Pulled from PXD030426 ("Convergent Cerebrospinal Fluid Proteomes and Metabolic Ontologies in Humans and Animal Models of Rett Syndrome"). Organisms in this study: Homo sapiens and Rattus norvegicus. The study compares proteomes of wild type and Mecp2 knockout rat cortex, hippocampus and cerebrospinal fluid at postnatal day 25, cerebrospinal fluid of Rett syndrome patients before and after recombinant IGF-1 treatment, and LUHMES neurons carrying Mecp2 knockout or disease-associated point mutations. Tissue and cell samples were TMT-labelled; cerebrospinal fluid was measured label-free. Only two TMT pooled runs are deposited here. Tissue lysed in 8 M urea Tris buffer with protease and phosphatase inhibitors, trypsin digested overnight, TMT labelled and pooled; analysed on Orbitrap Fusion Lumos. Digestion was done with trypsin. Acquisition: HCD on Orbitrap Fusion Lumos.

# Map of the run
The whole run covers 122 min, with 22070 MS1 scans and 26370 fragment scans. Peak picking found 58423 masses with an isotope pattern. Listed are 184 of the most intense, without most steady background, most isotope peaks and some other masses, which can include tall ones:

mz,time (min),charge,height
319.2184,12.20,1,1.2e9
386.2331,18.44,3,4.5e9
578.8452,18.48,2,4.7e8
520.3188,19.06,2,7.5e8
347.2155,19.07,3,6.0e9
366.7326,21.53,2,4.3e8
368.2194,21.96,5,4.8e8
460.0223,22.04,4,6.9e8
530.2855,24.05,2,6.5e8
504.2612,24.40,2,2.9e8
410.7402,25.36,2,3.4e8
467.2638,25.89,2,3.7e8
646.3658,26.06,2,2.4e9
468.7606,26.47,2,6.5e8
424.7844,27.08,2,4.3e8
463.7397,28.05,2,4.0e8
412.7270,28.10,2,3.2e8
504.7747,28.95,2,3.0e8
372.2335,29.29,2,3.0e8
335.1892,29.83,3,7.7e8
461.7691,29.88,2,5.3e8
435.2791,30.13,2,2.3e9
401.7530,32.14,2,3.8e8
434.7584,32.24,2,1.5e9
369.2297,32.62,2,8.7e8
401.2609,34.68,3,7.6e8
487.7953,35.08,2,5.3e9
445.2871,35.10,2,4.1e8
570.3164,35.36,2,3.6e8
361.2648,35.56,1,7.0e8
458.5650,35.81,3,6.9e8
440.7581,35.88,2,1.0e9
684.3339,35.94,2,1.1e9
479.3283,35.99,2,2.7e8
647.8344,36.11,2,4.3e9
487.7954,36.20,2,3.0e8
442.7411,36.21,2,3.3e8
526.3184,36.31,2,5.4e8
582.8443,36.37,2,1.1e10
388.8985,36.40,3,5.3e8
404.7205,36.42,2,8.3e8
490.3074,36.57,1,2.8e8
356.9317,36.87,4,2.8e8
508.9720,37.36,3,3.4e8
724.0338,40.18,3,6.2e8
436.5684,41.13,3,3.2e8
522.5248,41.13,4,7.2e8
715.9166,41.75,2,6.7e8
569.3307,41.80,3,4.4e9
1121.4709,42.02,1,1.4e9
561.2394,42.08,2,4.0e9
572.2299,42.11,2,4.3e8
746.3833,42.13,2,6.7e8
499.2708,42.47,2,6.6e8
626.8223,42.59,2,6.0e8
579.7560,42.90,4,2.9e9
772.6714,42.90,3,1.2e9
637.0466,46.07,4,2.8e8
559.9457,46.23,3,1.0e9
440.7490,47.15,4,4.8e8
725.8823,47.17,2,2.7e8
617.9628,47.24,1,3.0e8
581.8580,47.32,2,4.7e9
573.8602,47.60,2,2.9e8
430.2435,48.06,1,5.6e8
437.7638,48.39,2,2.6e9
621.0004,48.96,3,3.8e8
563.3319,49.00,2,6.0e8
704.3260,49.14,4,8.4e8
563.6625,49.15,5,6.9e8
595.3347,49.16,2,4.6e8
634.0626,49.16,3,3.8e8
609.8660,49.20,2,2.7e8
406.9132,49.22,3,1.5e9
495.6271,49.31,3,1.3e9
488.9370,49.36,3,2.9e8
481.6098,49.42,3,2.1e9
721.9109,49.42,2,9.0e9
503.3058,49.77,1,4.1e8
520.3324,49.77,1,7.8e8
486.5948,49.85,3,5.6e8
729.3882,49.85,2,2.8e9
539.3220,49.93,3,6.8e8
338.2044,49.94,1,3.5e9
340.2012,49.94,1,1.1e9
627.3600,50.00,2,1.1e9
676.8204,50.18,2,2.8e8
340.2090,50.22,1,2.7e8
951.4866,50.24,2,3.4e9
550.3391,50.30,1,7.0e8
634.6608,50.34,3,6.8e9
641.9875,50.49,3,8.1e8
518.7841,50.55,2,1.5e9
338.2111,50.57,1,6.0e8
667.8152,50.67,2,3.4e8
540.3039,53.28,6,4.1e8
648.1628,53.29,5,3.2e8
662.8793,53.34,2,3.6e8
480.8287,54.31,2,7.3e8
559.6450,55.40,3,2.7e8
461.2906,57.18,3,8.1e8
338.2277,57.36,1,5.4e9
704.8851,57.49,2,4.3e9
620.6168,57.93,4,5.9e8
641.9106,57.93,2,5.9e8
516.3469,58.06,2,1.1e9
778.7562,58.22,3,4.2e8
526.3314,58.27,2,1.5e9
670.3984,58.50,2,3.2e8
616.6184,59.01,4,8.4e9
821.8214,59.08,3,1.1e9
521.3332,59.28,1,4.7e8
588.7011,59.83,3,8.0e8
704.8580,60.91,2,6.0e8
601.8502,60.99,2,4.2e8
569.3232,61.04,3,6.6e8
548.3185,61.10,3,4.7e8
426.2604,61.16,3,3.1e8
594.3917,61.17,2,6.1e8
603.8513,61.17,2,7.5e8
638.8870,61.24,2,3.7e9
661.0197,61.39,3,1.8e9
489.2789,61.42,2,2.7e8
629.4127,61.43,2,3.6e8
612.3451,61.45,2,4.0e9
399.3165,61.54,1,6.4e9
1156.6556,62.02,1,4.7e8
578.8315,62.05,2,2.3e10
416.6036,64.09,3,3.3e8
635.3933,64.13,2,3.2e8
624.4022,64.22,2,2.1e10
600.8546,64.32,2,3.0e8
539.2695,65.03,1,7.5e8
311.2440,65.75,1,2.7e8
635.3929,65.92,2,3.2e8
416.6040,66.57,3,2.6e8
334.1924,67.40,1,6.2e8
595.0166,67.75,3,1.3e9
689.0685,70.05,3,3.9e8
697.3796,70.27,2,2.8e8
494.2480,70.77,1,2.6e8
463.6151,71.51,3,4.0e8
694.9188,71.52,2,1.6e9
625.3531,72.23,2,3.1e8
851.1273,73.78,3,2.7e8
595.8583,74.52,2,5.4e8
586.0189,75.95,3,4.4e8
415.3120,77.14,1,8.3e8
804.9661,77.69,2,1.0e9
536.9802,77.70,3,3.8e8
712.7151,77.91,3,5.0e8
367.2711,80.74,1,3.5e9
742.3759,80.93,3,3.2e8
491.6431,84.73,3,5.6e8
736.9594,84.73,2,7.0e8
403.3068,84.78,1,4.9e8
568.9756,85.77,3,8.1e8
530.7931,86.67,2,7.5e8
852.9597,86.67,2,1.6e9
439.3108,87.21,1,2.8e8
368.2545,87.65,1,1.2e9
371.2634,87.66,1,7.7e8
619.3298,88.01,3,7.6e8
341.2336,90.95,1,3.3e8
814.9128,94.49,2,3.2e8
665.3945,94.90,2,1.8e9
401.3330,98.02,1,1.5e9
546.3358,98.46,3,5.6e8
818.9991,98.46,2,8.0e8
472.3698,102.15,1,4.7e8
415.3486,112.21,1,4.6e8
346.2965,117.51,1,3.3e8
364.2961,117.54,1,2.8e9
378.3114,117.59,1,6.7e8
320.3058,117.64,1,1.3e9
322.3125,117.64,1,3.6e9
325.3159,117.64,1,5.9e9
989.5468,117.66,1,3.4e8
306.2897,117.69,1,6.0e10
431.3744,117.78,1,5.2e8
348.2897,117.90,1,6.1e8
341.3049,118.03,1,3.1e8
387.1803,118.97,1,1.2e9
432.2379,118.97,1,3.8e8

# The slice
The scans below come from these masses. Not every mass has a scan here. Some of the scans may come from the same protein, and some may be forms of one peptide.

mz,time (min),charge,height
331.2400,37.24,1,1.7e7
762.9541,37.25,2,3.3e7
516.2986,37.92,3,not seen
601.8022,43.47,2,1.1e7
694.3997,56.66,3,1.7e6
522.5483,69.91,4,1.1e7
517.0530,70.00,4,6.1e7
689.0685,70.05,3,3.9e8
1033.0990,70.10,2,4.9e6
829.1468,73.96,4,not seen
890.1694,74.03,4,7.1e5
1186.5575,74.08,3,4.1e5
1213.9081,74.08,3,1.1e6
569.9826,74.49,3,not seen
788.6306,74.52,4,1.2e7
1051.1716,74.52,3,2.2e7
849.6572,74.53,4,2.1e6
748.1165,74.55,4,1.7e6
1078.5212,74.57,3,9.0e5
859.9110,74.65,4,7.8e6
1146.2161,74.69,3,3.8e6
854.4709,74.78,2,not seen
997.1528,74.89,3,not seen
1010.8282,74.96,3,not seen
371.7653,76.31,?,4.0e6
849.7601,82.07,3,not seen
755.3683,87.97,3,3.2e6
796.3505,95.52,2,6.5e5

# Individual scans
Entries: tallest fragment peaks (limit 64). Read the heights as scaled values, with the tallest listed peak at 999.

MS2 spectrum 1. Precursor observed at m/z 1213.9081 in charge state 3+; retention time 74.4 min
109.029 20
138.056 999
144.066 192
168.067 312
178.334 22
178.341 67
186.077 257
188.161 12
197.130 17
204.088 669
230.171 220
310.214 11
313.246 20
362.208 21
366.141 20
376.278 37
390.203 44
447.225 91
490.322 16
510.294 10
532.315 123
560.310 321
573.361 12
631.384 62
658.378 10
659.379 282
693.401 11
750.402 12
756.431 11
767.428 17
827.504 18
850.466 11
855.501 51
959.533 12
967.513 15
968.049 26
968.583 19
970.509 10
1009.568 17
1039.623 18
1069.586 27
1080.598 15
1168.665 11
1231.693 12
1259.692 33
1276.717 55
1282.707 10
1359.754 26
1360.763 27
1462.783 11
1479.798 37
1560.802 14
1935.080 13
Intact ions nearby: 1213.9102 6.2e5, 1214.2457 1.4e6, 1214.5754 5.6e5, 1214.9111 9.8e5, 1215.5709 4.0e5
Match: [TMT6plex]-C[Carbamidomethyl]GLVPVLAENYN[Glycan:HexNAc6Hex3]K[TMT6plex], 90%
Assignments:
138.056 → oxonium HexNAc fragment
144.066 → oxonium HexNAc fragment
168.067 → oxonium HexNAc-2H2O
186.077 → oxonium HexNAc-H2O
197.130 → internal VP
204.088 → oxonium HexNAc
230.171 → intact tag
310.214 → internal LVP
362.208 → a1
366.141 → oxonium HexHexNAc
376.278 → y1
390.203 → b1
447.225 → b2
490.322 → y2
510.294 → internal PVLAE
532.315 → a3
560.310 → b3
631.384 → a4
659.379 → b4
750.402 → y4-NH3
756.431 → b5
767.428 → y4
827.504 → a6
855.501 → b6
967.513 → y6
968.049 → Y0(2+)
968.583 → b7
1039.623 → b8
1069.586 → Y1(2+)
1080.598 → y7
1168.665 → b9
1259.692 → y9-NH3
1276.717 → y9
1282.707 → b10
1935.080 → Y0

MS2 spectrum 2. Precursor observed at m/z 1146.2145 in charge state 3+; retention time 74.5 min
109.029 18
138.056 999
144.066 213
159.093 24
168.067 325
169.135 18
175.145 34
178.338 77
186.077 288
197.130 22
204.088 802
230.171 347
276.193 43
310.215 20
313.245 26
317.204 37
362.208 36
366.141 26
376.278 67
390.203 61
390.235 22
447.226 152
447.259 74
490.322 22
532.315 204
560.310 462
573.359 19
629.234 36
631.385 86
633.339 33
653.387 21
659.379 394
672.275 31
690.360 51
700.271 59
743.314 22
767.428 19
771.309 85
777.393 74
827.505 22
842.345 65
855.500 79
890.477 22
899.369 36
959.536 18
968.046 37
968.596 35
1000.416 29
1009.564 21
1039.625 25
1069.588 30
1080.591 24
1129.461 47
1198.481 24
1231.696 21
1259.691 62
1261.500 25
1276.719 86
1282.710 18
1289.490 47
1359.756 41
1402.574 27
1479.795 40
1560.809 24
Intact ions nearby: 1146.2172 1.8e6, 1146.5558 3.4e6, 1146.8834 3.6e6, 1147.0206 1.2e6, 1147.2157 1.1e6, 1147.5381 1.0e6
Match: [TMT6plex]-C[Carbamidomethyl]GLVPVLAENYN[Glycan:HexNAc5Hex3]K[TMT6plex], 90%
Assignments:
138.056 → oxonium HexNAc fragment
144.066 → oxonium HexNAc fragment
168.067 → oxonium HexNAc-2H2O
169.135 → internal VP-CO
186.077 → oxonium HexNAc-H2O
197.130 → internal VP
204.088 → oxonium HexNAc
230.171 → intact tag
310.215 → internal LVP
362.208 → a1
366.141 → oxonium HexHexNAc
376.278 → y1
390.203 → b1
447.226 → b2
490.322 → y2
532.315 → a3
560.310 → b3
631.385 → a4
653.387 → y3
659.379 → b4
767.428 → y4
827.505 → a6
855.500 → b6
968.046 → Y0(2+)
1039.625 → b8
1069.588 → Y1(2+)
1080.591 → y7
1259.691 → y9-NH3
1276.719 → y9
1282.710 → b10

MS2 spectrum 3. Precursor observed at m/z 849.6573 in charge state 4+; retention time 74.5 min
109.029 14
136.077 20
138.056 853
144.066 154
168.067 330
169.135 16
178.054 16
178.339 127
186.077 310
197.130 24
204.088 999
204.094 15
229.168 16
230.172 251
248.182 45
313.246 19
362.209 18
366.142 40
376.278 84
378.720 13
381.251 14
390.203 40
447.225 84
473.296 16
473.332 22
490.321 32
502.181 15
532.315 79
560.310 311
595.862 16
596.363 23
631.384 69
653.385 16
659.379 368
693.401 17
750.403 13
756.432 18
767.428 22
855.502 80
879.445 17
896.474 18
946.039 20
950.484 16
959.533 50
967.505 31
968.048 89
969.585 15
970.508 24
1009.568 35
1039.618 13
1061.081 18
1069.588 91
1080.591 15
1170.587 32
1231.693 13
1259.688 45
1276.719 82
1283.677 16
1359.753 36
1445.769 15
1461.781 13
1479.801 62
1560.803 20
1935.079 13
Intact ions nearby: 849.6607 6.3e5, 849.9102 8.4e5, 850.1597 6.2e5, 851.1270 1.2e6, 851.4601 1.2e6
Match: [TMT6plex]-C[Carbamidomethyl]GLVPVLAENYN[Glycan:HexNAc4Hex4]K[TMT6plex], 90%
Assignments:
136.077 → immonium Y
138.056 → oxonium HexNAc fragment
144.066 → oxonium HexNAc fragment
168.067 → oxonium HexNAc-2H2O
169.135 → internal VP-CO
186.077 → oxonium HexNAc-H2O
197.130 → internal VP
204.088 → oxonium HexNAc
230.172 → intact tag
362.209 → a1
366.142 → oxonium HexHexNAc
376.278 → y1
381.251 → internal PVLA
390.203 → b1
447.225 → b2
473.296 → y2-NH3
490.321 → y2
532.315 → a3
560.310 → b3
631.384 → a4
653.385 → y3
659.379 → b4
750.403 → y4-NH3
756.432 → b5
767.428 → y4
855.502 → b6
879.445 → y5-NH3
896.474 → y5
950.484 → y6-NH3
967.505 → y6
968.048 → Y0(2+)
1039.618 → b8
1069.588 → Y1(2+)
1080.591 → y7
1259.688 → y9-NH3
1276.719 → y9
1445.769 → b11
1935.079 → Y0

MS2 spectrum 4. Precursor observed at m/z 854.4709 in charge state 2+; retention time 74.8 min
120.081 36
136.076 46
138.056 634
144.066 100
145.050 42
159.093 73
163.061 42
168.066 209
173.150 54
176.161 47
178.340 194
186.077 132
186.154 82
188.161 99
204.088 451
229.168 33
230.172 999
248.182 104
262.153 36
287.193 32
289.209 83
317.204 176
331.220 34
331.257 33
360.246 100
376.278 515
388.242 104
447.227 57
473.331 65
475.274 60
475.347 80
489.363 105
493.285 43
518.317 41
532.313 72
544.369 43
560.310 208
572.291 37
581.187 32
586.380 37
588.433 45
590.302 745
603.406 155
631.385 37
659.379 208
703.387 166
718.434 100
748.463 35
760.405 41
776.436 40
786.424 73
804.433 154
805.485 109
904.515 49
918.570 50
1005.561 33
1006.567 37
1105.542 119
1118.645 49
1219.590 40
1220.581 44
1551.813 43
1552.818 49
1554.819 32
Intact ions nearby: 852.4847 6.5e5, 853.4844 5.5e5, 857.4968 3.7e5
Match: [TMT6plex]-SASDLTWDNLK[TMT6plex], 99%
Assignments:
159.093 → immonium W
230.172 → intact tag
289.209 → a1
317.204 → b1
360.246 → a2
376.278 → y1
388.242 → b2
475.274 → b3
489.363 → y2
572.291 → b4-H2O
586.380 → y3-NH3
590.302 → b4
603.406 → y3
703.387 → b5
718.434 → y4
776.436 → a6
786.424 → b6-H2O
804.433 → b6
904.515 → y5
1005.561 → y6
1006.567 → y6 13C
1105.542 → b8
1118.645 → y7
1219.590 → b9

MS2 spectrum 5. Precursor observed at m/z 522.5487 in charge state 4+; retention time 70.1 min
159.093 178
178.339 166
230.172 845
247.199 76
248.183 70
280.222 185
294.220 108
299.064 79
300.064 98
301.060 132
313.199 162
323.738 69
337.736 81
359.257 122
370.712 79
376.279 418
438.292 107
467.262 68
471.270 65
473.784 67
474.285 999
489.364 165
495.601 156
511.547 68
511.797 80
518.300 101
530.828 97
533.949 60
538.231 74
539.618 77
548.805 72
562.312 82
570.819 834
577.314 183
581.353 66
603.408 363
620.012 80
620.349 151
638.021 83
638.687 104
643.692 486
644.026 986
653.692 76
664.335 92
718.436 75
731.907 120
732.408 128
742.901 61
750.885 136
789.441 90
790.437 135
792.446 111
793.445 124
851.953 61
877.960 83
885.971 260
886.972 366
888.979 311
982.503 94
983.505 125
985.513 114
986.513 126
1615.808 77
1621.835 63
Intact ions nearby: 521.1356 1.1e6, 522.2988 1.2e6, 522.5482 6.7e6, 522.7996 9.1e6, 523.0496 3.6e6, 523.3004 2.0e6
Relative to scan 4, this peptide measures about 379.24 Da heavier. The peaks in common include scan 4's y1, y2 and y3.
Match: [TMT6plex]-K[TMT6plex]SASDLTWDNLK[TMT6plex] with a sodium ion in place of a proton (+21.982 Da); the site is not settled, 90%
Assignments:
159.093 → immonium W
230.172 → intact tag
294.220 → b1(2+)
337.736 → b2(2+)
370.712 → y4(2+)
376.279 → y1
474.285 → b5(2+)
489.364 → y2
518.300 → precursor-NH3(4+)
530.828 → b6(2+)
538.231 → internal LTWD[Cation:Na]
562.312 → y7-NH3(2+)
570.819 → y7(2+)
581.353 → b7(2+)
603.408 → y3
742.901 → b9(2+)
750.885 → y11(2+)

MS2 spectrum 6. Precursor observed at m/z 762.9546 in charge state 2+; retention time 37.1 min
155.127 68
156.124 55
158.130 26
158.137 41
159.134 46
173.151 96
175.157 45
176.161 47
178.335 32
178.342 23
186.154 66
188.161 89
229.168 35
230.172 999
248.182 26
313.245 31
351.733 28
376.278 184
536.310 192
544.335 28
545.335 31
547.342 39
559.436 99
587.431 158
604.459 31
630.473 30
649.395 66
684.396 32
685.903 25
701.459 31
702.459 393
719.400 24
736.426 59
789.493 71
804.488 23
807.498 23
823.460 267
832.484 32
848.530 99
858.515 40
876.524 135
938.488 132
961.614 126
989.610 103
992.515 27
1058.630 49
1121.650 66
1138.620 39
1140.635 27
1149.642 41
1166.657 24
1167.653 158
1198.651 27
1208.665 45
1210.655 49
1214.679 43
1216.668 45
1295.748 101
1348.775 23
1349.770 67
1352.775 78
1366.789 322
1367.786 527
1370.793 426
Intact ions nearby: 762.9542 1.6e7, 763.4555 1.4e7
Match: [TMT6plex]-K[TMT6plex]DSSLC[Carbamidomethyl]K[TMT6plex], 99%
Assignments:
230.172 → intact tag
376.278 → y1
536.310 → y2
559.436 → a1
587.431 → b1
649.395 → y3
702.459 → b2
719.400 → y4-NH3
736.426 → y4
789.493 → b3
823.460 → y5
848.530 → a4
858.515 → b4-H2O
876.524 → b4
938.488 → y6
961.614 → a5
989.610 → b5
1121.650 → a6
1149.642 → b6

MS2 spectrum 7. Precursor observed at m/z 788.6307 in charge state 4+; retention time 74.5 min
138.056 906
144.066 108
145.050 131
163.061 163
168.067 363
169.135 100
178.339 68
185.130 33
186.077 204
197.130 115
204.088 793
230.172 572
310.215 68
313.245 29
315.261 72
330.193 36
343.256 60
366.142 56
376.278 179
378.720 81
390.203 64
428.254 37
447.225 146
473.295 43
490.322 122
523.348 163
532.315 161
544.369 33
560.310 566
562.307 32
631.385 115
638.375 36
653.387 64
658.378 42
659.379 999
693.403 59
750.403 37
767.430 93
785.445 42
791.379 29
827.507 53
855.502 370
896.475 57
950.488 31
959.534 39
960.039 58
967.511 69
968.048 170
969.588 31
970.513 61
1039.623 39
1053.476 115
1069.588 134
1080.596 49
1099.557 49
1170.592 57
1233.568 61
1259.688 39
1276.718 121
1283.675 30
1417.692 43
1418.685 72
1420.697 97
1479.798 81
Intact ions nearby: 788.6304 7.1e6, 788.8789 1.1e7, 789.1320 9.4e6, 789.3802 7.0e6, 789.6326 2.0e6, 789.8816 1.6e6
Match: [TMT6plex]-C[Carbamidomethyl]GLVPVLAENYN[Glycan:HexNAc2Hex5]K[TMT6plex], 90%
Assignments:
138.056 → oxonium HexNAc fragment
144.066 → oxonium HexNAc fragment
168.067 → oxonium HexNAc-2H2O
169.135 → internal VP-CO
185.130 → internal LA
186.077 → oxonium HexNAc-H2O
197.130 → internal VP
204.088 → oxonium HexNAc
230.172 → intact tag
310.215 → internal LVP
366.142 → oxonium HexHexNAc
376.278 → y1
390.203 → b1
447.225 → b2
473.295 → y2-NH3
490.322 → y2
532.315 → a3
560.310 → b3
631.385 → a4
653.387 → y3
659.379 → b4
750.403 → y4-NH3
767.430 → y4
827.507 → a6
855.502 → b6
896.475 → y5
950.488 → y6-NH3
967.511 → y6
968.048 → Y0(2+)
1039.623 → b8
1069.588 → Y1(2+)
1080.596 → y7
1259.688 → y9-NH3
1276.718 → y9

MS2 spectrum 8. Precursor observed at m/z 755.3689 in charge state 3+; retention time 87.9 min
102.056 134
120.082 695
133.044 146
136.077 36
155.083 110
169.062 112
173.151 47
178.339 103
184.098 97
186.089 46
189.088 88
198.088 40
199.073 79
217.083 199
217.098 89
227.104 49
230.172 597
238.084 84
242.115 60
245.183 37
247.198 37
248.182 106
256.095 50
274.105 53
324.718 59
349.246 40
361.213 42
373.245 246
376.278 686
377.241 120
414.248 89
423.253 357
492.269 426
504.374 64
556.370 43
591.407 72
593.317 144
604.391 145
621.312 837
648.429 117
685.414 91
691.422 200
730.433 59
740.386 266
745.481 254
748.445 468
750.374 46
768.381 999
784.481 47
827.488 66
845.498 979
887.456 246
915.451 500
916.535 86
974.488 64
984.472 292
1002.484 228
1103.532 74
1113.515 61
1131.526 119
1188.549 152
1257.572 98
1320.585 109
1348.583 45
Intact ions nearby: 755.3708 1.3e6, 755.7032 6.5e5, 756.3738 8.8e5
Match: [TMT6plex]-FDEFFSEGC[Carbamidomethyl]APGSK[Succinyl]K[TMT6plex], 90%
Assignments:
102.056 → immonium E
120.082 → immonium F
133.044 → immonium C(cam)
155.083 → internal PG
189.088 → internal SE-CO
199.073 → internal SE-H2O
217.083 → internal SE
230.172 → intact tag
242.115 → internal PGS
256.095 → internal SEG-H2O
274.105 → internal SEG
349.246 → a1
376.278 → y1
377.241 → b1
414.248 → y5-H2O(2+)
423.253 → y5(2+)
492.269 → b2
593.317 → a3
604.391 → y2
621.312 → b3
691.422 → y3
730.433 → y4-H2O
740.386 → a4
748.445 → y4
750.374 → b4-H2O
768.381 → b4
827.488 → y5-H2O
845.498 → y5
887.456 → a5
915.451 → b5
916.535 → y6
974.488 → a6
984.472 → b6-H2O
1002.484 → b6
1103.532 → a7
1113.515 → b7-H2O
1131.526 → b7
1188.549 → b8
1320.585 → a9
1348.583 → b9

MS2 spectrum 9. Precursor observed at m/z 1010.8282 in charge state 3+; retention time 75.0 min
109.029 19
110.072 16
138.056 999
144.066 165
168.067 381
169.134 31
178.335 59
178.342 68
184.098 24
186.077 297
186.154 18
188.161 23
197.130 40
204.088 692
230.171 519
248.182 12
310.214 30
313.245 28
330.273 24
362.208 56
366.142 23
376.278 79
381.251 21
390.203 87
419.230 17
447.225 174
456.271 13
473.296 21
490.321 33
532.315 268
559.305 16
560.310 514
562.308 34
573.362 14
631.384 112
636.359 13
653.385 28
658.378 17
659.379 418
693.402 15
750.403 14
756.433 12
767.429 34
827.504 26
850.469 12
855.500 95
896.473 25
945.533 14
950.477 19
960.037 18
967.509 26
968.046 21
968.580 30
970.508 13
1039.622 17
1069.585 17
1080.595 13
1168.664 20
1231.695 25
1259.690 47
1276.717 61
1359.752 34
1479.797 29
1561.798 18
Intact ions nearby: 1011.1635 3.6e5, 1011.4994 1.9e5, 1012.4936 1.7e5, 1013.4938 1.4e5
Match: [TMT6plex]-C[Carbamidomethyl]GLVPVLAENYN[Glycan:HexNAc3Hex3]K[TMT6plex], 90%
Assignments:
138.056 → oxonium HexNAc fragment
144.066 → oxonium HexNAc fragment
168.067 → oxonium HexNAc-2H2O
169.134 → internal VP-CO
186.077 → oxonium HexNAc-H2O
197.130 → internal VP
204.088 → oxonium HexNAc
230.171 → intact tag
310.214 → internal LVP
362.208 → a1
366.142 → oxonium HexHexNAc
376.278 → y1
381.251 → internal PVLA
390.203 → b1
419.230 → a2
447.225 → b2
473.296 → y2-NH3
490.321 → y2
532.315 → a3
560.310 → b3
631.384 → a4
636.359 → y3-NH3
653.385 → y3
659.379 → b4
750.403 → y4-NH3
756.433 → b5
767.429 → y4
827.504 → a6
855.500 → b6
896.473 → y5
950.477 → y6-NH3
967.509 → y6
968.046 → Y0(2+)
968.580 → b7
1039.622 → b8
1069.585 → Y1(2+)
1080.595 → y7
1168.664 → b9
1259.690 → y9-NH3
1276.717 → y9

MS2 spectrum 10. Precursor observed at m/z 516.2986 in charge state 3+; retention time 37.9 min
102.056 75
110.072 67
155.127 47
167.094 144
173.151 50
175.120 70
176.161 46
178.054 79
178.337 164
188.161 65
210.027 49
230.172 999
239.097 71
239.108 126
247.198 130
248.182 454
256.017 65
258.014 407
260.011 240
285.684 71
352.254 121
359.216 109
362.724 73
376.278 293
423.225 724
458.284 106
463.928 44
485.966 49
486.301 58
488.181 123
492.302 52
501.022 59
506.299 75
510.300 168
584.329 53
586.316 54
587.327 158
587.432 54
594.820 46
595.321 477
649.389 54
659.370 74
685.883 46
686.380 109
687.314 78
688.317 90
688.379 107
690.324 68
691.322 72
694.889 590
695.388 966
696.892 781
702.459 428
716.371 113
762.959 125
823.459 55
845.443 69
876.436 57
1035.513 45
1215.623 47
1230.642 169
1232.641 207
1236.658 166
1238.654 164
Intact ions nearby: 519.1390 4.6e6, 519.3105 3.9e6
Match: [TMT6plex]-K[TMT6plex]DSSLC[Carbamidomethyl]K[TMT6plex], carrying a sodium ion in place of a proton (+21.982 Da) at an undetermined site, 40% / another sequence or form, 60%
Assignments:
230.172 → intact tag
362.724 → b2(2+)
376.278 → y1
506.299 → b5(2+)
510.300 → precursor-H2O(3+)
586.316 → b6(2+)
587.432 → b1
649.389 → y3
823.459 → y5

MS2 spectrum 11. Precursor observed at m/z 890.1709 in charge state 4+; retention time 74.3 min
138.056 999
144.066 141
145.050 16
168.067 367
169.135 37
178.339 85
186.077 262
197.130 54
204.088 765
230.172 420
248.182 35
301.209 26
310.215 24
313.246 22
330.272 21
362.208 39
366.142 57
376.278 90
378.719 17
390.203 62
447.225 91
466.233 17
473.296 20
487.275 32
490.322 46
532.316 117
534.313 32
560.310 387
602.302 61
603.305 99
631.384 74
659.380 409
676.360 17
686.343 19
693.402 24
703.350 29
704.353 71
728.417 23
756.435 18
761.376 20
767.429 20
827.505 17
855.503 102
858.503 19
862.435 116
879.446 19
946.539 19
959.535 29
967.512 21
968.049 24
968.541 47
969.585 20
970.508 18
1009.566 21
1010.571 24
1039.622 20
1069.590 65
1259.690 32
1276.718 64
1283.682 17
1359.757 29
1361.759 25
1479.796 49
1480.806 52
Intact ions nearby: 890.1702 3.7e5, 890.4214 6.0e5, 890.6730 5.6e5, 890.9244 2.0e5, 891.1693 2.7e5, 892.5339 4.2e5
Match: [TMT6plex]-C[Carbamidomethyl]GLVPVLAENYN[Glycan:HexNAc4Hex5]K[TMT6plex], 90%
Assignments:
138.056 → oxonium HexNAc fragment
144.066 → oxonium HexNAc fragment
168.067 → oxonium HexNAc-2H2O
169.135 → internal VP-CO
186.077 → oxonium HexNAc-H2O
197.130 → internal VP
204.088 → oxonium HexNAc
230.172 → intact tag
310.215 → internal LVP
362.208 → a1
366.142 → oxonium HexHexNAc
376.278 → y1
390.203 → b1
447.225 → b2
473.296 → y2-NH3
490.322 → y2
532.316 → a3
560.310 → b3
631.384 → a4
659.380 → b4
756.435 → b5
767.429 → y4
827.505 → a6
855.503 → b6
879.446 → y5-NH3
967.512 → y6
968.049 → Y0(2+)
1039.622 → b8
1069.590 → Y1(2+)
1259.690 → y9-NH3
1276.718 → y9

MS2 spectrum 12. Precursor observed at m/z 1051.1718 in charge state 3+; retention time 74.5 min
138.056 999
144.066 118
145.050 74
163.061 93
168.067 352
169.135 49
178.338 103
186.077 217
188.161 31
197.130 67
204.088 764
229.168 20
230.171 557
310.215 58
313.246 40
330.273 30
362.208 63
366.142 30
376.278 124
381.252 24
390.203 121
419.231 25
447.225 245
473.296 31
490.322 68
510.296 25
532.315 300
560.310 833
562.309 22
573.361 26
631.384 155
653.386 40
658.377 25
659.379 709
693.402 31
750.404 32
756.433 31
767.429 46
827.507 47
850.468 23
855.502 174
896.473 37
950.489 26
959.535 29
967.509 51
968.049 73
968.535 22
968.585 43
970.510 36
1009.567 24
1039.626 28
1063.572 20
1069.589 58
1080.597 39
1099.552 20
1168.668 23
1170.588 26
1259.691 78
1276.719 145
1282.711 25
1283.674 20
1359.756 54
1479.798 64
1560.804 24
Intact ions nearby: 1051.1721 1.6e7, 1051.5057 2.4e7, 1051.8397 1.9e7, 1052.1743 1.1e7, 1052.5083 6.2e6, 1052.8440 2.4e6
Match: [TMT6plex]-C[Carbamidomethyl]GLVPVLAENYN[Glycan:HexNAc2Hex5]K[TMT6plex], 90%
Assignments:
138.056 → oxonium HexNAc fragment
144.066 → oxonium HexNAc fragment
168.067 → oxonium HexNAc-2H2O
169.135 → internal VP-CO
186.077 → oxonium HexNAc-H2O
197.130 → internal VP
204.088 → oxonium HexNAc
230.171 → intact tag
310.215 → internal LVP
362.208 → a1
366.142 → oxonium HexHexNAc
376.278 → y1
381.252 → internal PVLA
390.203 → b1
419.231 → a2
447.225 → b2
473.296 → y2-NH3
490.322 → y2
510.296 → internal PVLAE
532.315 → a3
560.310 → b3
631.384 → a4
653.386 → y3
659.379 → b4
750.404 → y4-NH3
756.433 → b5
767.429 → y4
827.507 → a6
855.502 → b6
896.473 → y5
950.489 → y6-NH3
967.509 → y6
968.049 → Y0(2+)
968.585 → b7
1039.626 → b8
1063.572 → y7-NH3
1069.589 → Y1(2+)
1080.597 → y7
1168.668 → b9
1259.691 → y9-NH3
1276.719 → y9
1282.711 → b10

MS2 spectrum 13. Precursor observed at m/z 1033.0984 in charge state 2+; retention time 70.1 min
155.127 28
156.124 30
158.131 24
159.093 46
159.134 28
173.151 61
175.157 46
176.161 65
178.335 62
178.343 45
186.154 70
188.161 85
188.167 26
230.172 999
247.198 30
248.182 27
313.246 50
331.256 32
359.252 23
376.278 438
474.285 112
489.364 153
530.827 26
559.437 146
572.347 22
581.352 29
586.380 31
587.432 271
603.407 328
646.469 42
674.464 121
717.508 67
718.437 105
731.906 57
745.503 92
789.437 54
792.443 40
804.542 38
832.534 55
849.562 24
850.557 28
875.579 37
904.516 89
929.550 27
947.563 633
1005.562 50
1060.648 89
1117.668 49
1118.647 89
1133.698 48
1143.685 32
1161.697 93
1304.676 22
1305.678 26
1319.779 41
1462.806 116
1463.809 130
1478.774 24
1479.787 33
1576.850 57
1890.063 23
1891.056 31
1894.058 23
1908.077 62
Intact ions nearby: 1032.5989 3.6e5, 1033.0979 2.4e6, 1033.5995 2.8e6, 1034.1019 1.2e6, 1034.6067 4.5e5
Against scan 5, this peptide measures about 21.98 Da lighter. Recurring here: that scan's b6(2+), b7(2+), y1, y2 and y3. Shifted by that mass, divided by the ion's charge: scan 5's b9(2+) to 731.906.
Match: [TMT6plex]-K[TMT6plex]SASDLTWDNLK[TMT6plex], 99%
Assignments:
159.093 → immonium W
230.172 → intact tag
359.252 → y1-NH3
376.278 → y1
489.364 → y2
530.827 → b6(2+)
559.437 → a1
572.347 → b7-H2O(2+)
581.352 → b7(2+)
586.380 → y3-NH3
587.432 → b1
603.407 → y3
646.469 → a2
674.464 → b2
717.508 → a3
718.437 → y4
731.906 → b9(2+)
745.503 → b3
804.542 → a4
832.534 → b4
904.516 → y5
929.550 → b5-H2O
947.563 → b5
1005.562 → y6
1060.648 → b6
1118.647 → y7
1133.698 → a7
1143.685 → b7-H2O
1161.697 → b7
1462.806 → b9
1463.809 → b9 13C
1478.774 → y11
1479.787 → y11 13C
1576.850 → b10

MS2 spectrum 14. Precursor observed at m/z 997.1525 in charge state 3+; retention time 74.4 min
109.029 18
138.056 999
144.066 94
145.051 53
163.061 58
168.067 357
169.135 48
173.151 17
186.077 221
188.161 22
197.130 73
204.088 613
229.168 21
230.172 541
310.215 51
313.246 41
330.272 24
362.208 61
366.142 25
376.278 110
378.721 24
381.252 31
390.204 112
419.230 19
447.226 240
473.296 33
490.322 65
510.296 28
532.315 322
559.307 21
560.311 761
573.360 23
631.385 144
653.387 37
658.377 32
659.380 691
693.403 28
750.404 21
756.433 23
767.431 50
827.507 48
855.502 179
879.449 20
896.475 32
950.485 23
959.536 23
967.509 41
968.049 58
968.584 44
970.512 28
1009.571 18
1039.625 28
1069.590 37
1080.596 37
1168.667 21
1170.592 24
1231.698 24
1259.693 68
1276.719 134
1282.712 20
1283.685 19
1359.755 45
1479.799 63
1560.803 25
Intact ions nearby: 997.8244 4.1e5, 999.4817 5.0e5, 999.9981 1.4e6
Match: [TMT6plex]-C[Carbamidomethyl]GLVPVLAENYN[Glycan:HexNAc2Hex4]K[TMT6plex], 90%
Assignments:
138.056 → oxonium HexNAc fragment
144.066 → oxonium HexNAc fragment
168.067 → oxonium HexNAc-2H2O
169.135 → internal VP-CO
186.077 → oxonium HexNAc-H2O
197.130 → internal VP
204.088 → oxonium HexNAc
230.172 → intact tag
310.215 → internal LVP
362.208 → a1
366.142 → oxonium HexHexNAc
376.278 → y1
381.252 → internal PVLA
390.204 → b1
419.230 → a2
447.226 → b2
473.296 → y2-NH3
490.322 → y2
510.296 → internal PVLAE
532.315 → a3
560.311 → b3
631.385 → a4
653.387 → y3
659.380 → b4
750.404 → y4-NH3
756.433 → b5
767.431 → y4
827.507 → a6
855.502 → b6
879.449 → y5-NH3
896.475 → y5
950.485 → y6-NH3
967.509 → y6
968.049 → Y0(2+)
968.584 → b7
1039.625 → b8
1069.590 → Y1(2+)
1080.596 → y7
1168.667 → b9
1259.693 → y9-NH3
1276.719 → y9
1282.712 → b10

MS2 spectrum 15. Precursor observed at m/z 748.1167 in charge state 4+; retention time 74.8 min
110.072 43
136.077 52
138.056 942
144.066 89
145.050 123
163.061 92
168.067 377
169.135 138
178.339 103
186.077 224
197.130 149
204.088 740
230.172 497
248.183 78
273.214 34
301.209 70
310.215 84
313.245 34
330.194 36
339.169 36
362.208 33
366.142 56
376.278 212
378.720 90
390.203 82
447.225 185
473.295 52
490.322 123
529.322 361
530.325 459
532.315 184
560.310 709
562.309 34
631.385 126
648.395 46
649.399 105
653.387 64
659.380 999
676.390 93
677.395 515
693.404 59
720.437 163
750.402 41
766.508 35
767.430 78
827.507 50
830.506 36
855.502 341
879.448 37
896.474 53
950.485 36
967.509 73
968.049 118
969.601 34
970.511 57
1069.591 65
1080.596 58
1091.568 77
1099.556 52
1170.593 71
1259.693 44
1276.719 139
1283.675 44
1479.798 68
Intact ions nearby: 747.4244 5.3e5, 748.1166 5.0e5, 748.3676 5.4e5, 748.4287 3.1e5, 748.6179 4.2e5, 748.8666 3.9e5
Match: [TMT6plex]-C[Carbamidomethyl]GLVPVLAENYN[Glycan:HexNAc2Hex4]K[TMT6plex], 90%
Assignments:
136.077 → immonium Y
138.056 → oxonium HexNAc fragment
144.066 → oxonium HexNAc fragment
168.067 → oxonium HexNAc-2H2O
169.135 → internal VP-CO
186.077 → oxonium HexNAc-H2O
197.130 → internal VP
204.088 → oxonium HexNAc
230.172 → intact tag
310.215 → internal LVP
362.208 → a1
366.142 → oxonium HexHexNAc
376.278 → y1
390.203 → b1
447.225 → b2
473.295 → y2-NH3
490.322 → y2
532.315 → a3
560.310 → b3
631.385 → a4
653.387 → y3
659.380 → b4
750.402 → y4-NH3
767.430 → y4
827.507 → a6
855.502 → b6
879.448 → y5-NH3
896.474 → y5
950.485 → y6-NH3
967.509 → y6
968.049 → Y0(2+)
1069.591 → Y1(2+)
1080.596 → y7
1259.693 → y9-NH3
1276.719 → y9

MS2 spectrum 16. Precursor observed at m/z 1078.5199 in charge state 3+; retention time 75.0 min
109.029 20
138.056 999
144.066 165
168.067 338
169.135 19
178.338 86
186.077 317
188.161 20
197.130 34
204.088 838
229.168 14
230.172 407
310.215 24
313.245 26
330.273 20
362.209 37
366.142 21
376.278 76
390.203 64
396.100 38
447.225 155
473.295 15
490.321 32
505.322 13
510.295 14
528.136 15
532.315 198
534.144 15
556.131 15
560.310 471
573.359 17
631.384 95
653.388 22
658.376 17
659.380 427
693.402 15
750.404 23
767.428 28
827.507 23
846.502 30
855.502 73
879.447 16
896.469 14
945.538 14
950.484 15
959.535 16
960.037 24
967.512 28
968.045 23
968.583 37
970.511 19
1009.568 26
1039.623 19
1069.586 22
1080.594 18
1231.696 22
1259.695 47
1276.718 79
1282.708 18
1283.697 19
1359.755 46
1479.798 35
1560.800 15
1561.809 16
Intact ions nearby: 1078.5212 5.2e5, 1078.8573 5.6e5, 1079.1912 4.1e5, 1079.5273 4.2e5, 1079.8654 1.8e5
Match: [TMT6plex]-C[Carbamidomethyl]GLVPVLAENYN[Glycan:HexNAc4Hex3]K[TMT6plex], 90%
Assignments:
138.056 → oxonium HexNAc fragment
144.066 → oxonium HexNAc fragment
168.067 → oxonium HexNAc-2H2O
169.135 → internal VP-CO
186.077 → oxonium HexNAc-H2O
197.130 → internal VP
204.088 → oxonium HexNAc
230.172 → intact tag
310.215 → internal LVP
362.209 → a1
366.142 → oxonium HexHexNAc
376.278 → y1
390.203 → b1
447.225 → b2
473.295 → y2-NH3
490.321 → y2
510.295 → internal PVLAE
532.315 → a3
560.310 → b3
631.384 → a4
653.388 → y3
659.380 → b4
750.404 → y4-NH3
767.428 → y4
827.507 → a6
855.502 → b6
879.447 → y5-NH3
896.469 → y5
950.484 → y6-NH3
967.512 → y6
968.045 → Y0(2+)
968.583 → b7
1039.623 → b8
1069.586 → Y1(2+)
1080.594 → y7
1259.695 → y9-NH3
1276.718 → y9
1282.708 → b10

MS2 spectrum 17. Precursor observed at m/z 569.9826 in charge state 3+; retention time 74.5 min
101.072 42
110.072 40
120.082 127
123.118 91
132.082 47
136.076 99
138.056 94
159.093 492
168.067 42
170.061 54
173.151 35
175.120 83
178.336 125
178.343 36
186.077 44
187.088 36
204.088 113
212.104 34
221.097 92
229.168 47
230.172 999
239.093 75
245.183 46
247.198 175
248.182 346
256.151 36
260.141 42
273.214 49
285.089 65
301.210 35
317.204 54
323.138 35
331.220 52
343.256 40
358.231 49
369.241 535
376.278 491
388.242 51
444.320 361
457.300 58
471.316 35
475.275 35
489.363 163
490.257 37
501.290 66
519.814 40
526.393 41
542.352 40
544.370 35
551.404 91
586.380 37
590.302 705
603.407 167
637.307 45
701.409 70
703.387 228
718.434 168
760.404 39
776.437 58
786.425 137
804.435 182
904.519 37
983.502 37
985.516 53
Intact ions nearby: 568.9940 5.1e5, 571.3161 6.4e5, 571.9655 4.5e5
Same neutral mass as scan 4, at another charge and at about the same time. Recurring here: that scan's b4, b5, b6, y1, y2, y3, y4 and y5.
Match: [TMT6plex]-SASDLTWDNLK[TMT6plex], 99%
Assignments:
159.093 → immonium W
230.172 → intact tag
245.183 → y2(2+)
317.204 → b1
376.278 → y1
388.242 → b2
475.275 → b3
489.363 → y2
586.380 → y3-NH3
590.302 → b4
603.407 → y3
701.409 → y4-NH3
703.387 → b5
718.434 → y4
776.437 → a6
786.425 → b6-H2O
804.435 → b6
904.519 → y5

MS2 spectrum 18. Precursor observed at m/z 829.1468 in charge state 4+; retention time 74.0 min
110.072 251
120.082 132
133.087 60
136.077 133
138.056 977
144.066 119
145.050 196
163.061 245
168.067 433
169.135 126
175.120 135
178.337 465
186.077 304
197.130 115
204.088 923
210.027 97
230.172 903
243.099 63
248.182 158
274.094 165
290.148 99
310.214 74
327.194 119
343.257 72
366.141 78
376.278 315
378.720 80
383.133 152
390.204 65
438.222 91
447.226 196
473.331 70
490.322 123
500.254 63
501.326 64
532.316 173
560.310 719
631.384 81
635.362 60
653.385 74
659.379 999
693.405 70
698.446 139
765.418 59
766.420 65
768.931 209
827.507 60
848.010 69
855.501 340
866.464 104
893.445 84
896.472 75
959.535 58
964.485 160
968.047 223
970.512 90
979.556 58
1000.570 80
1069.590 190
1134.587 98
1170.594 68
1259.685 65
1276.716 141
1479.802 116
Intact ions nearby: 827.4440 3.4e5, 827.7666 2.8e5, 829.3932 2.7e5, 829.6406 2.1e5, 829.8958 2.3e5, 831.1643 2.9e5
Match: [TMT6plex]-C[Carbamidomethyl]GLVPVLAENYNK[TMT6plex] with an N-glycan of about 1378 Da, composition not settled, 90%
Assignments:
136.077 → immonium Y
138.056 → oxonium HexNAc fragment
144.066 → oxonium HexNAc fragment
168.067 → oxonium HexNAc-2H2O
169.135 → internal VP-CO
186.077 → oxonium HexNAc-H2O
197.130 → internal VP
204.088 → oxonium HexNAc
230.172 → intact tag
310.214 → internal LVP
327.194 → y3(2+)
366.141 → oxonium HexHexNAc
376.278 → y1
390.204 → b1
447.226 → b2
490.322 → y2
532.316 → a3
560.310 → b3
631.384 → a4
653.385 → y3
659.379 → b4
827.507 → a6
855.501 → b6
896.472 → y5
968.047 → Y0(2+)
1069.590 → Y1(2+)
1259.685 → y9-NH3
1276.716 → y9

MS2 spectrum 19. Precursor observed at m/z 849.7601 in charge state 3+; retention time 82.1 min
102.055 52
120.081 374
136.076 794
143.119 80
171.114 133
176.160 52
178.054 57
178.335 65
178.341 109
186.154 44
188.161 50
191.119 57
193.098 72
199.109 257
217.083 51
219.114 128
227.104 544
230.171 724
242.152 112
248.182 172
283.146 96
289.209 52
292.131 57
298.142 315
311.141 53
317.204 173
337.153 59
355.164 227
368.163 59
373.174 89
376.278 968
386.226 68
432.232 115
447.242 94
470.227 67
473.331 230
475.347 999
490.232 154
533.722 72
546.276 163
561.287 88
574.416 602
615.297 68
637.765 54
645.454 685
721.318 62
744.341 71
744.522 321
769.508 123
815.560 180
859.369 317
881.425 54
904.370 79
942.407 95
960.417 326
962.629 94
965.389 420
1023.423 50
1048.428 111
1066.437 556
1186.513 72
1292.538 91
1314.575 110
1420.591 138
Match: [TMT6plex]-SDNC[Carbamidomethyl]EDTPEAGYFAIAVVK[TMT6plex] with an M+3 precursor, 65% / another sequence or form, 35%
Assignments:
102.055 → immonium E
120.081 → immonium F
136.076 → immonium Y
230.171 → intact tag
289.209 → a1
292.131 → internal AGY
298.142 → internal PEA
317.204 → b1
355.164 → internal PEAG
368.163 → internal GYF
376.278 → y1
432.232 → b2
475.347 → y2
546.276 → b3
574.416 → y3
645.454 → y4

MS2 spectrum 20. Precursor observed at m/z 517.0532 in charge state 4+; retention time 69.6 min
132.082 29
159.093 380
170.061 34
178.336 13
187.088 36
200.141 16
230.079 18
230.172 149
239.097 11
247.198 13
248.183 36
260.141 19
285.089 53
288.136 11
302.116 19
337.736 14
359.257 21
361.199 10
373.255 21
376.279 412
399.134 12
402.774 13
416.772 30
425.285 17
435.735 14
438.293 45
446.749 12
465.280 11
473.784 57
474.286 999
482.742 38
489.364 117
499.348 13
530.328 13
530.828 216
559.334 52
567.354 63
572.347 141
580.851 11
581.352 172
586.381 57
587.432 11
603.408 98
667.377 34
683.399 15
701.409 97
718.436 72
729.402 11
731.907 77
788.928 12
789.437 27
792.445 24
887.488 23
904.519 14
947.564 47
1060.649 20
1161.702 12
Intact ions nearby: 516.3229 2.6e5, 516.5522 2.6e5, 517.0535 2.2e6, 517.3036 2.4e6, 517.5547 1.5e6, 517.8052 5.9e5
Same neutral mass as scan 13, at another charge and at about the same time. Recurring here: scan 13's b7, b7(2+), b9(2+), y1, y2, y3, y4 and y5.
Match: [TMT6plex]-K[TMT6plex]SASDLTWDNLK[TMT6plex], 99%
Assignments:
159.093 → immonium W
230.079 → internal DN
230.172 → intact tag
260.141 → internal TW-CO
288.136 → internal TW
302.116 → internal WD
337.736 → b2(2+)
373.255 → b3(2+)
376.279 → y1
416.772 → b4(2+)
465.280 → b5-H2O(2+)
474.286 → b5(2+)
489.364 → y2
530.828 → b6(2+)
572.347 → b7-H2O(2+)
581.352 → b7(2+)
586.381 → y3-NH3
587.432 → b1
603.408 → y3
701.409 → y4-NH3
718.436 → y4
731.907 → b9(2+)
788.928 → b10(2+)
887.488 → y5-NH3
904.519 → y5
947.564 → b5
1060.649 → b6
1161.702 → b7

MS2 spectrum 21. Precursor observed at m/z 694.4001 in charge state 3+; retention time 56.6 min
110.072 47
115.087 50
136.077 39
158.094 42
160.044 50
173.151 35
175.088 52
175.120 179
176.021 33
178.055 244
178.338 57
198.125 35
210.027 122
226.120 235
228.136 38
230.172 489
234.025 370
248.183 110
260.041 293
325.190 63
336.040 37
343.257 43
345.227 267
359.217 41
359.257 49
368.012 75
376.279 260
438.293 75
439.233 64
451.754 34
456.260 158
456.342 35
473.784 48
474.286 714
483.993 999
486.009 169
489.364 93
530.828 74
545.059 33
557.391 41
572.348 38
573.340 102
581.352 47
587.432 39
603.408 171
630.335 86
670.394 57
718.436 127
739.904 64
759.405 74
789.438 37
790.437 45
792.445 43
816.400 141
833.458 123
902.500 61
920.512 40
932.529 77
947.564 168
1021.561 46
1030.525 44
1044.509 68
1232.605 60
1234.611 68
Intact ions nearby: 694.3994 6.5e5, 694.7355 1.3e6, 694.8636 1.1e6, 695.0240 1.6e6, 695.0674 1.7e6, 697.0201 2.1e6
Compared with scan 20, the neutral mass is about 15.99 Da heavier. The peaks in common include scan 20's b5, b5(2+), b6(2+), b7(2+), y1, y2, y3 and y4. Shifted by that mass, divided by the ion's charge: scan 20's b9(2+) to 739.904, y5 to 920.512.
Match: [TMT6plex]-K[TMT6plex]SASDLTW[Oxidation]DNLK[TMT6plex], 90%
Assignments:
230.172 → intact tag
376.279 → y1
451.754 → y5-H2O(2+)
474.286 → b5(2+)
489.364 → y2
530.828 → b6(2+)
572.348 → b7-H2O(2+)
581.352 → b7(2+)
587.432 → b1
603.408 → y3
718.436 → y4
739.904 → b9(2+)
902.500 → y5-H2O
920.512 → y5
947.564 → b5
1021.561 → y6

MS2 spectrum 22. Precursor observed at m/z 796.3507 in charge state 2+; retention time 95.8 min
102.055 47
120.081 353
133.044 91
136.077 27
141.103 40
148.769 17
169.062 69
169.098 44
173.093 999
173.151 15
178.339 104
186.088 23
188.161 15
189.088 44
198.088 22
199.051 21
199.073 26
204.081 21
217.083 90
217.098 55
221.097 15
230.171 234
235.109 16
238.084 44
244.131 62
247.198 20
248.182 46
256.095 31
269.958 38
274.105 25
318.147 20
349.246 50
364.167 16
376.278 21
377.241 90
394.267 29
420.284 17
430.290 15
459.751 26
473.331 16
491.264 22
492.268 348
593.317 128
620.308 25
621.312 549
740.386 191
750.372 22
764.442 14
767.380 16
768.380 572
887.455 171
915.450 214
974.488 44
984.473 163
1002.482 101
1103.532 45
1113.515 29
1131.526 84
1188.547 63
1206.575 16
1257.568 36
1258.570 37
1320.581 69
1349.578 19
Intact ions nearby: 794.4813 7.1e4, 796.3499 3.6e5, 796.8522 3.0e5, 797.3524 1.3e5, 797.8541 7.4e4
Relative to scan 8, the neutral mass is about 672.40 Da lighter. Shared peaks include that scan's b1, b2, b3, b4, b5, b6, b7 and b8. Shifted by that mass: scan 8's y6 to 244.131 (y3 here).
Match: [TMT6plex]-FDEFFSEGC[Carbamidomethyl]APG, 99%
Assignments:
102.055 → immonium E
120.081 → immonium F
133.044 → immonium C(cam)
141.103 → internal AP-CO
169.098 → internal AP
173.093 → y2
189.088 → internal SE-CO
199.073 → internal SE-H2O
217.083 → internal SE
217.098 → internal FS-H2O
230.171 → intact tag
235.109 → internal FS
244.131 → y3
256.095 → internal SEG-H2O
274.105 → internal SEG
349.246 → a1
377.241 → b1
492.268 → b2
593.317 → a3
621.312 → b3
740.386 → a4
750.372 → b4-H2O
768.380 → b4
887.455 → a5
915.450 → b5
974.488 → a6
984.473 → b6-H2O
1002.482 → b6
1103.532 → a7
1113.515 → b7-H2O
1131.526 → b7
1188.547 → b8

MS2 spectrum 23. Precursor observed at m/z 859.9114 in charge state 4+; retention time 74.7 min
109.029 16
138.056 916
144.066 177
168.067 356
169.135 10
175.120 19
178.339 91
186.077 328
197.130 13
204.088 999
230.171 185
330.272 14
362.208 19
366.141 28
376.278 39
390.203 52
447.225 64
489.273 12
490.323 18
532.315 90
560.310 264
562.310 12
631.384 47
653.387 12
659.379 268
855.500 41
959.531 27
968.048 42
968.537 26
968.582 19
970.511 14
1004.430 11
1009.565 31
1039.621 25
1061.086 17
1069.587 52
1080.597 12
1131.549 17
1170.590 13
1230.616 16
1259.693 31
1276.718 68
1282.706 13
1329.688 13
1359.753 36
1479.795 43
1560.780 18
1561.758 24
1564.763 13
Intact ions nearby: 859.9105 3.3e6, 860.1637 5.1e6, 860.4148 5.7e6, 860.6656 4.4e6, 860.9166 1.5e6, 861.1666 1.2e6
Match: [TMT6plex]-C[Carbamidomethyl]GLVPVLAENYN[Glycan:HexNAc5Hex3]K[TMT6plex], 90%
Assignments:
138.056 → oxonium HexNAc fragment
144.066 → oxonium HexNAc fragment
168.067 → oxonium HexNAc-2H2O
169.135 → internal VP-CO
186.077 → oxonium HexNAc-H2O
197.130 → internal VP
204.088 → oxonium HexNAc
230.171 → intact tag
362.208 → a1
366.141 → oxonium HexHexNAc
376.278 → y1
390.203 → b1
447.225 → b2
490.323 → y2
532.315 → a3
560.310 → b3
631.384 → a4
653.387 → y3
659.379 → b4
855.500 → b6
968.048 → Y0(2+)
968.582 → b7
1039.621 → b8
1069.587 → Y1(2+)
1080.597 → y7
1259.693 → y9-NH3
1276.718 → y9
1282.706 → b10

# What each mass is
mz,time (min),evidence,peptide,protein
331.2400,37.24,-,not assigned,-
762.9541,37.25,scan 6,[TMT6plex]-K[TMT6plex]DSSLC[Carbamidomethyl]K[TMT6plex],TF
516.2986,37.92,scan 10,[TMT6plex]-K[TMT6plex]DSSLC[Carbamidomethyl]K[TMT6plex] with a sodium ion in place of a proton (+21.982 Da); the site is not settled (only a guess),"TF, if the peptide is right"
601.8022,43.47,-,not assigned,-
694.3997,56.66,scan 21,[TMT6plex]-K[TMT6plex]SASDLTW[Oxidation]DNLK[TMT6plex],TF
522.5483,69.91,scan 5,[TMT6plex]-K[TMT6plex]SASDLTWDNLK[TMT6plex] + a sodium ion in place of a proton (+21.982 Da) (site open),TF
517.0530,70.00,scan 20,[TMT6plex]-K[TMT6plex]SASDLTWDNLK[TMT6plex],TF
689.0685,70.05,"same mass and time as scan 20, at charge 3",[TMT6plex]-K[TMT6plex]SASDLTWDNLK[TMT6plex],TF
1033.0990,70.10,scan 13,[TMT6plex]-K[TMT6plex]SASDLTWDNLK[TMT6plex],TF
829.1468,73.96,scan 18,[TMT6plex]-C[Carbamidomethyl]GLVPVLAENYNK[TMT6plex] carrying about 1378 Da of N-glycan of unsettled composition,TF
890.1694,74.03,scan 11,[TMT6plex]-C[Carbamidomethyl]GLVPVLAENYN[Glycan:HexNAc4Hex5]K[TMT6plex],TF
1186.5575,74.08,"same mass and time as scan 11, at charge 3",[TMT6plex]-C[Carbamidomethyl]GLVPVLAENYN[Glycan:HexNAc4Hex5]K[TMT6plex],TF
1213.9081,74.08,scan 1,[TMT6plex]-C[Carbamidomethyl]GLVPVLAENYN[Glycan:HexNAc6Hex3]K[TMT6plex],TF
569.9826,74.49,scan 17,[TMT6plex]-SASDLTWDNLK[TMT6plex],TF
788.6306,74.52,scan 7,[TMT6plex]-C[Carbamidomethyl]GLVPVLAENYN[Glycan:HexNAc2Hex5]K[TMT6plex],TF
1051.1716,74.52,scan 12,[TMT6plex]-C[Carbamidomethyl]GLVPVLAENYN[Glycan:HexNAc2Hex5]K[TMT6plex],TF
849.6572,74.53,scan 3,[TMT6plex]-C[Carbamidomethyl]GLVPVLAENYN[Glycan:HexNAc4Hex4]K[TMT6plex],TF
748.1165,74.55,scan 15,[TMT6plex]-C[Carbamidomethyl]GLVPVLAENYN[Glycan:HexNAc2Hex4]K[TMT6plex],TF
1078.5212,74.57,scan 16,[TMT6plex]-C[Carbamidomethyl]GLVPVLAENYN[Glycan:HexNAc4Hex3]K[TMT6plex],TF
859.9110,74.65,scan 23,[TMT6plex]-C[Carbamidomethyl]GLVPVLAENYN[Glycan:HexNAc5Hex3]K[TMT6plex],TF
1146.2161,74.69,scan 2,[TMT6plex]-C[Carbamidomethyl]GLVPVLAENYN[Glycan:HexNAc5Hex3]K[TMT6plex],TF
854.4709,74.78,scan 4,[TMT6plex]-SASDLTWDNLK[TMT6plex],TF
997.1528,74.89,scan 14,[TMT6plex]-C[Carbamidomethyl]GLVPVLAENYN[Glycan:HexNAc2Hex4]K[TMT6plex],TF
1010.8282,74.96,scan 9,[TMT6plex]-C[Carbamidomethyl]GLVPVLAENYN[Glycan:HexNAc3Hex3]K[TMT6plex],TF
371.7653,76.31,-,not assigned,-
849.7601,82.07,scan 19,[TMT6plex]-SDNC[Carbamidomethyl]EDTPEAGYFAIAVVK[TMT6plex] with an M+3 precursor (uncertain),"TF, if the peptide is right"
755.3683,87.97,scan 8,[TMT6plex]-FDEFFSEGC[Carbamidomethyl]APGSK[Succinyl]K[TMT6plex],TF
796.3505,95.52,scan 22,[TMT6plex]-FDEFFSEGC[Carbamidomethyl]APG,TF

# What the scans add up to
- Scans 1, 2, 3, 4, 5, 6, 7, 8, 9, 11, 12, 13, 14, 15, 16, 17, 18, 20, 21, 22 and 23: 6 peptides of Serotransferrin (TF, P02787, Homo sapiens). These scans cover residues 421-433, 453-464 and 495-515 of its 698 residues. Scans 10 and 19 may belong here too.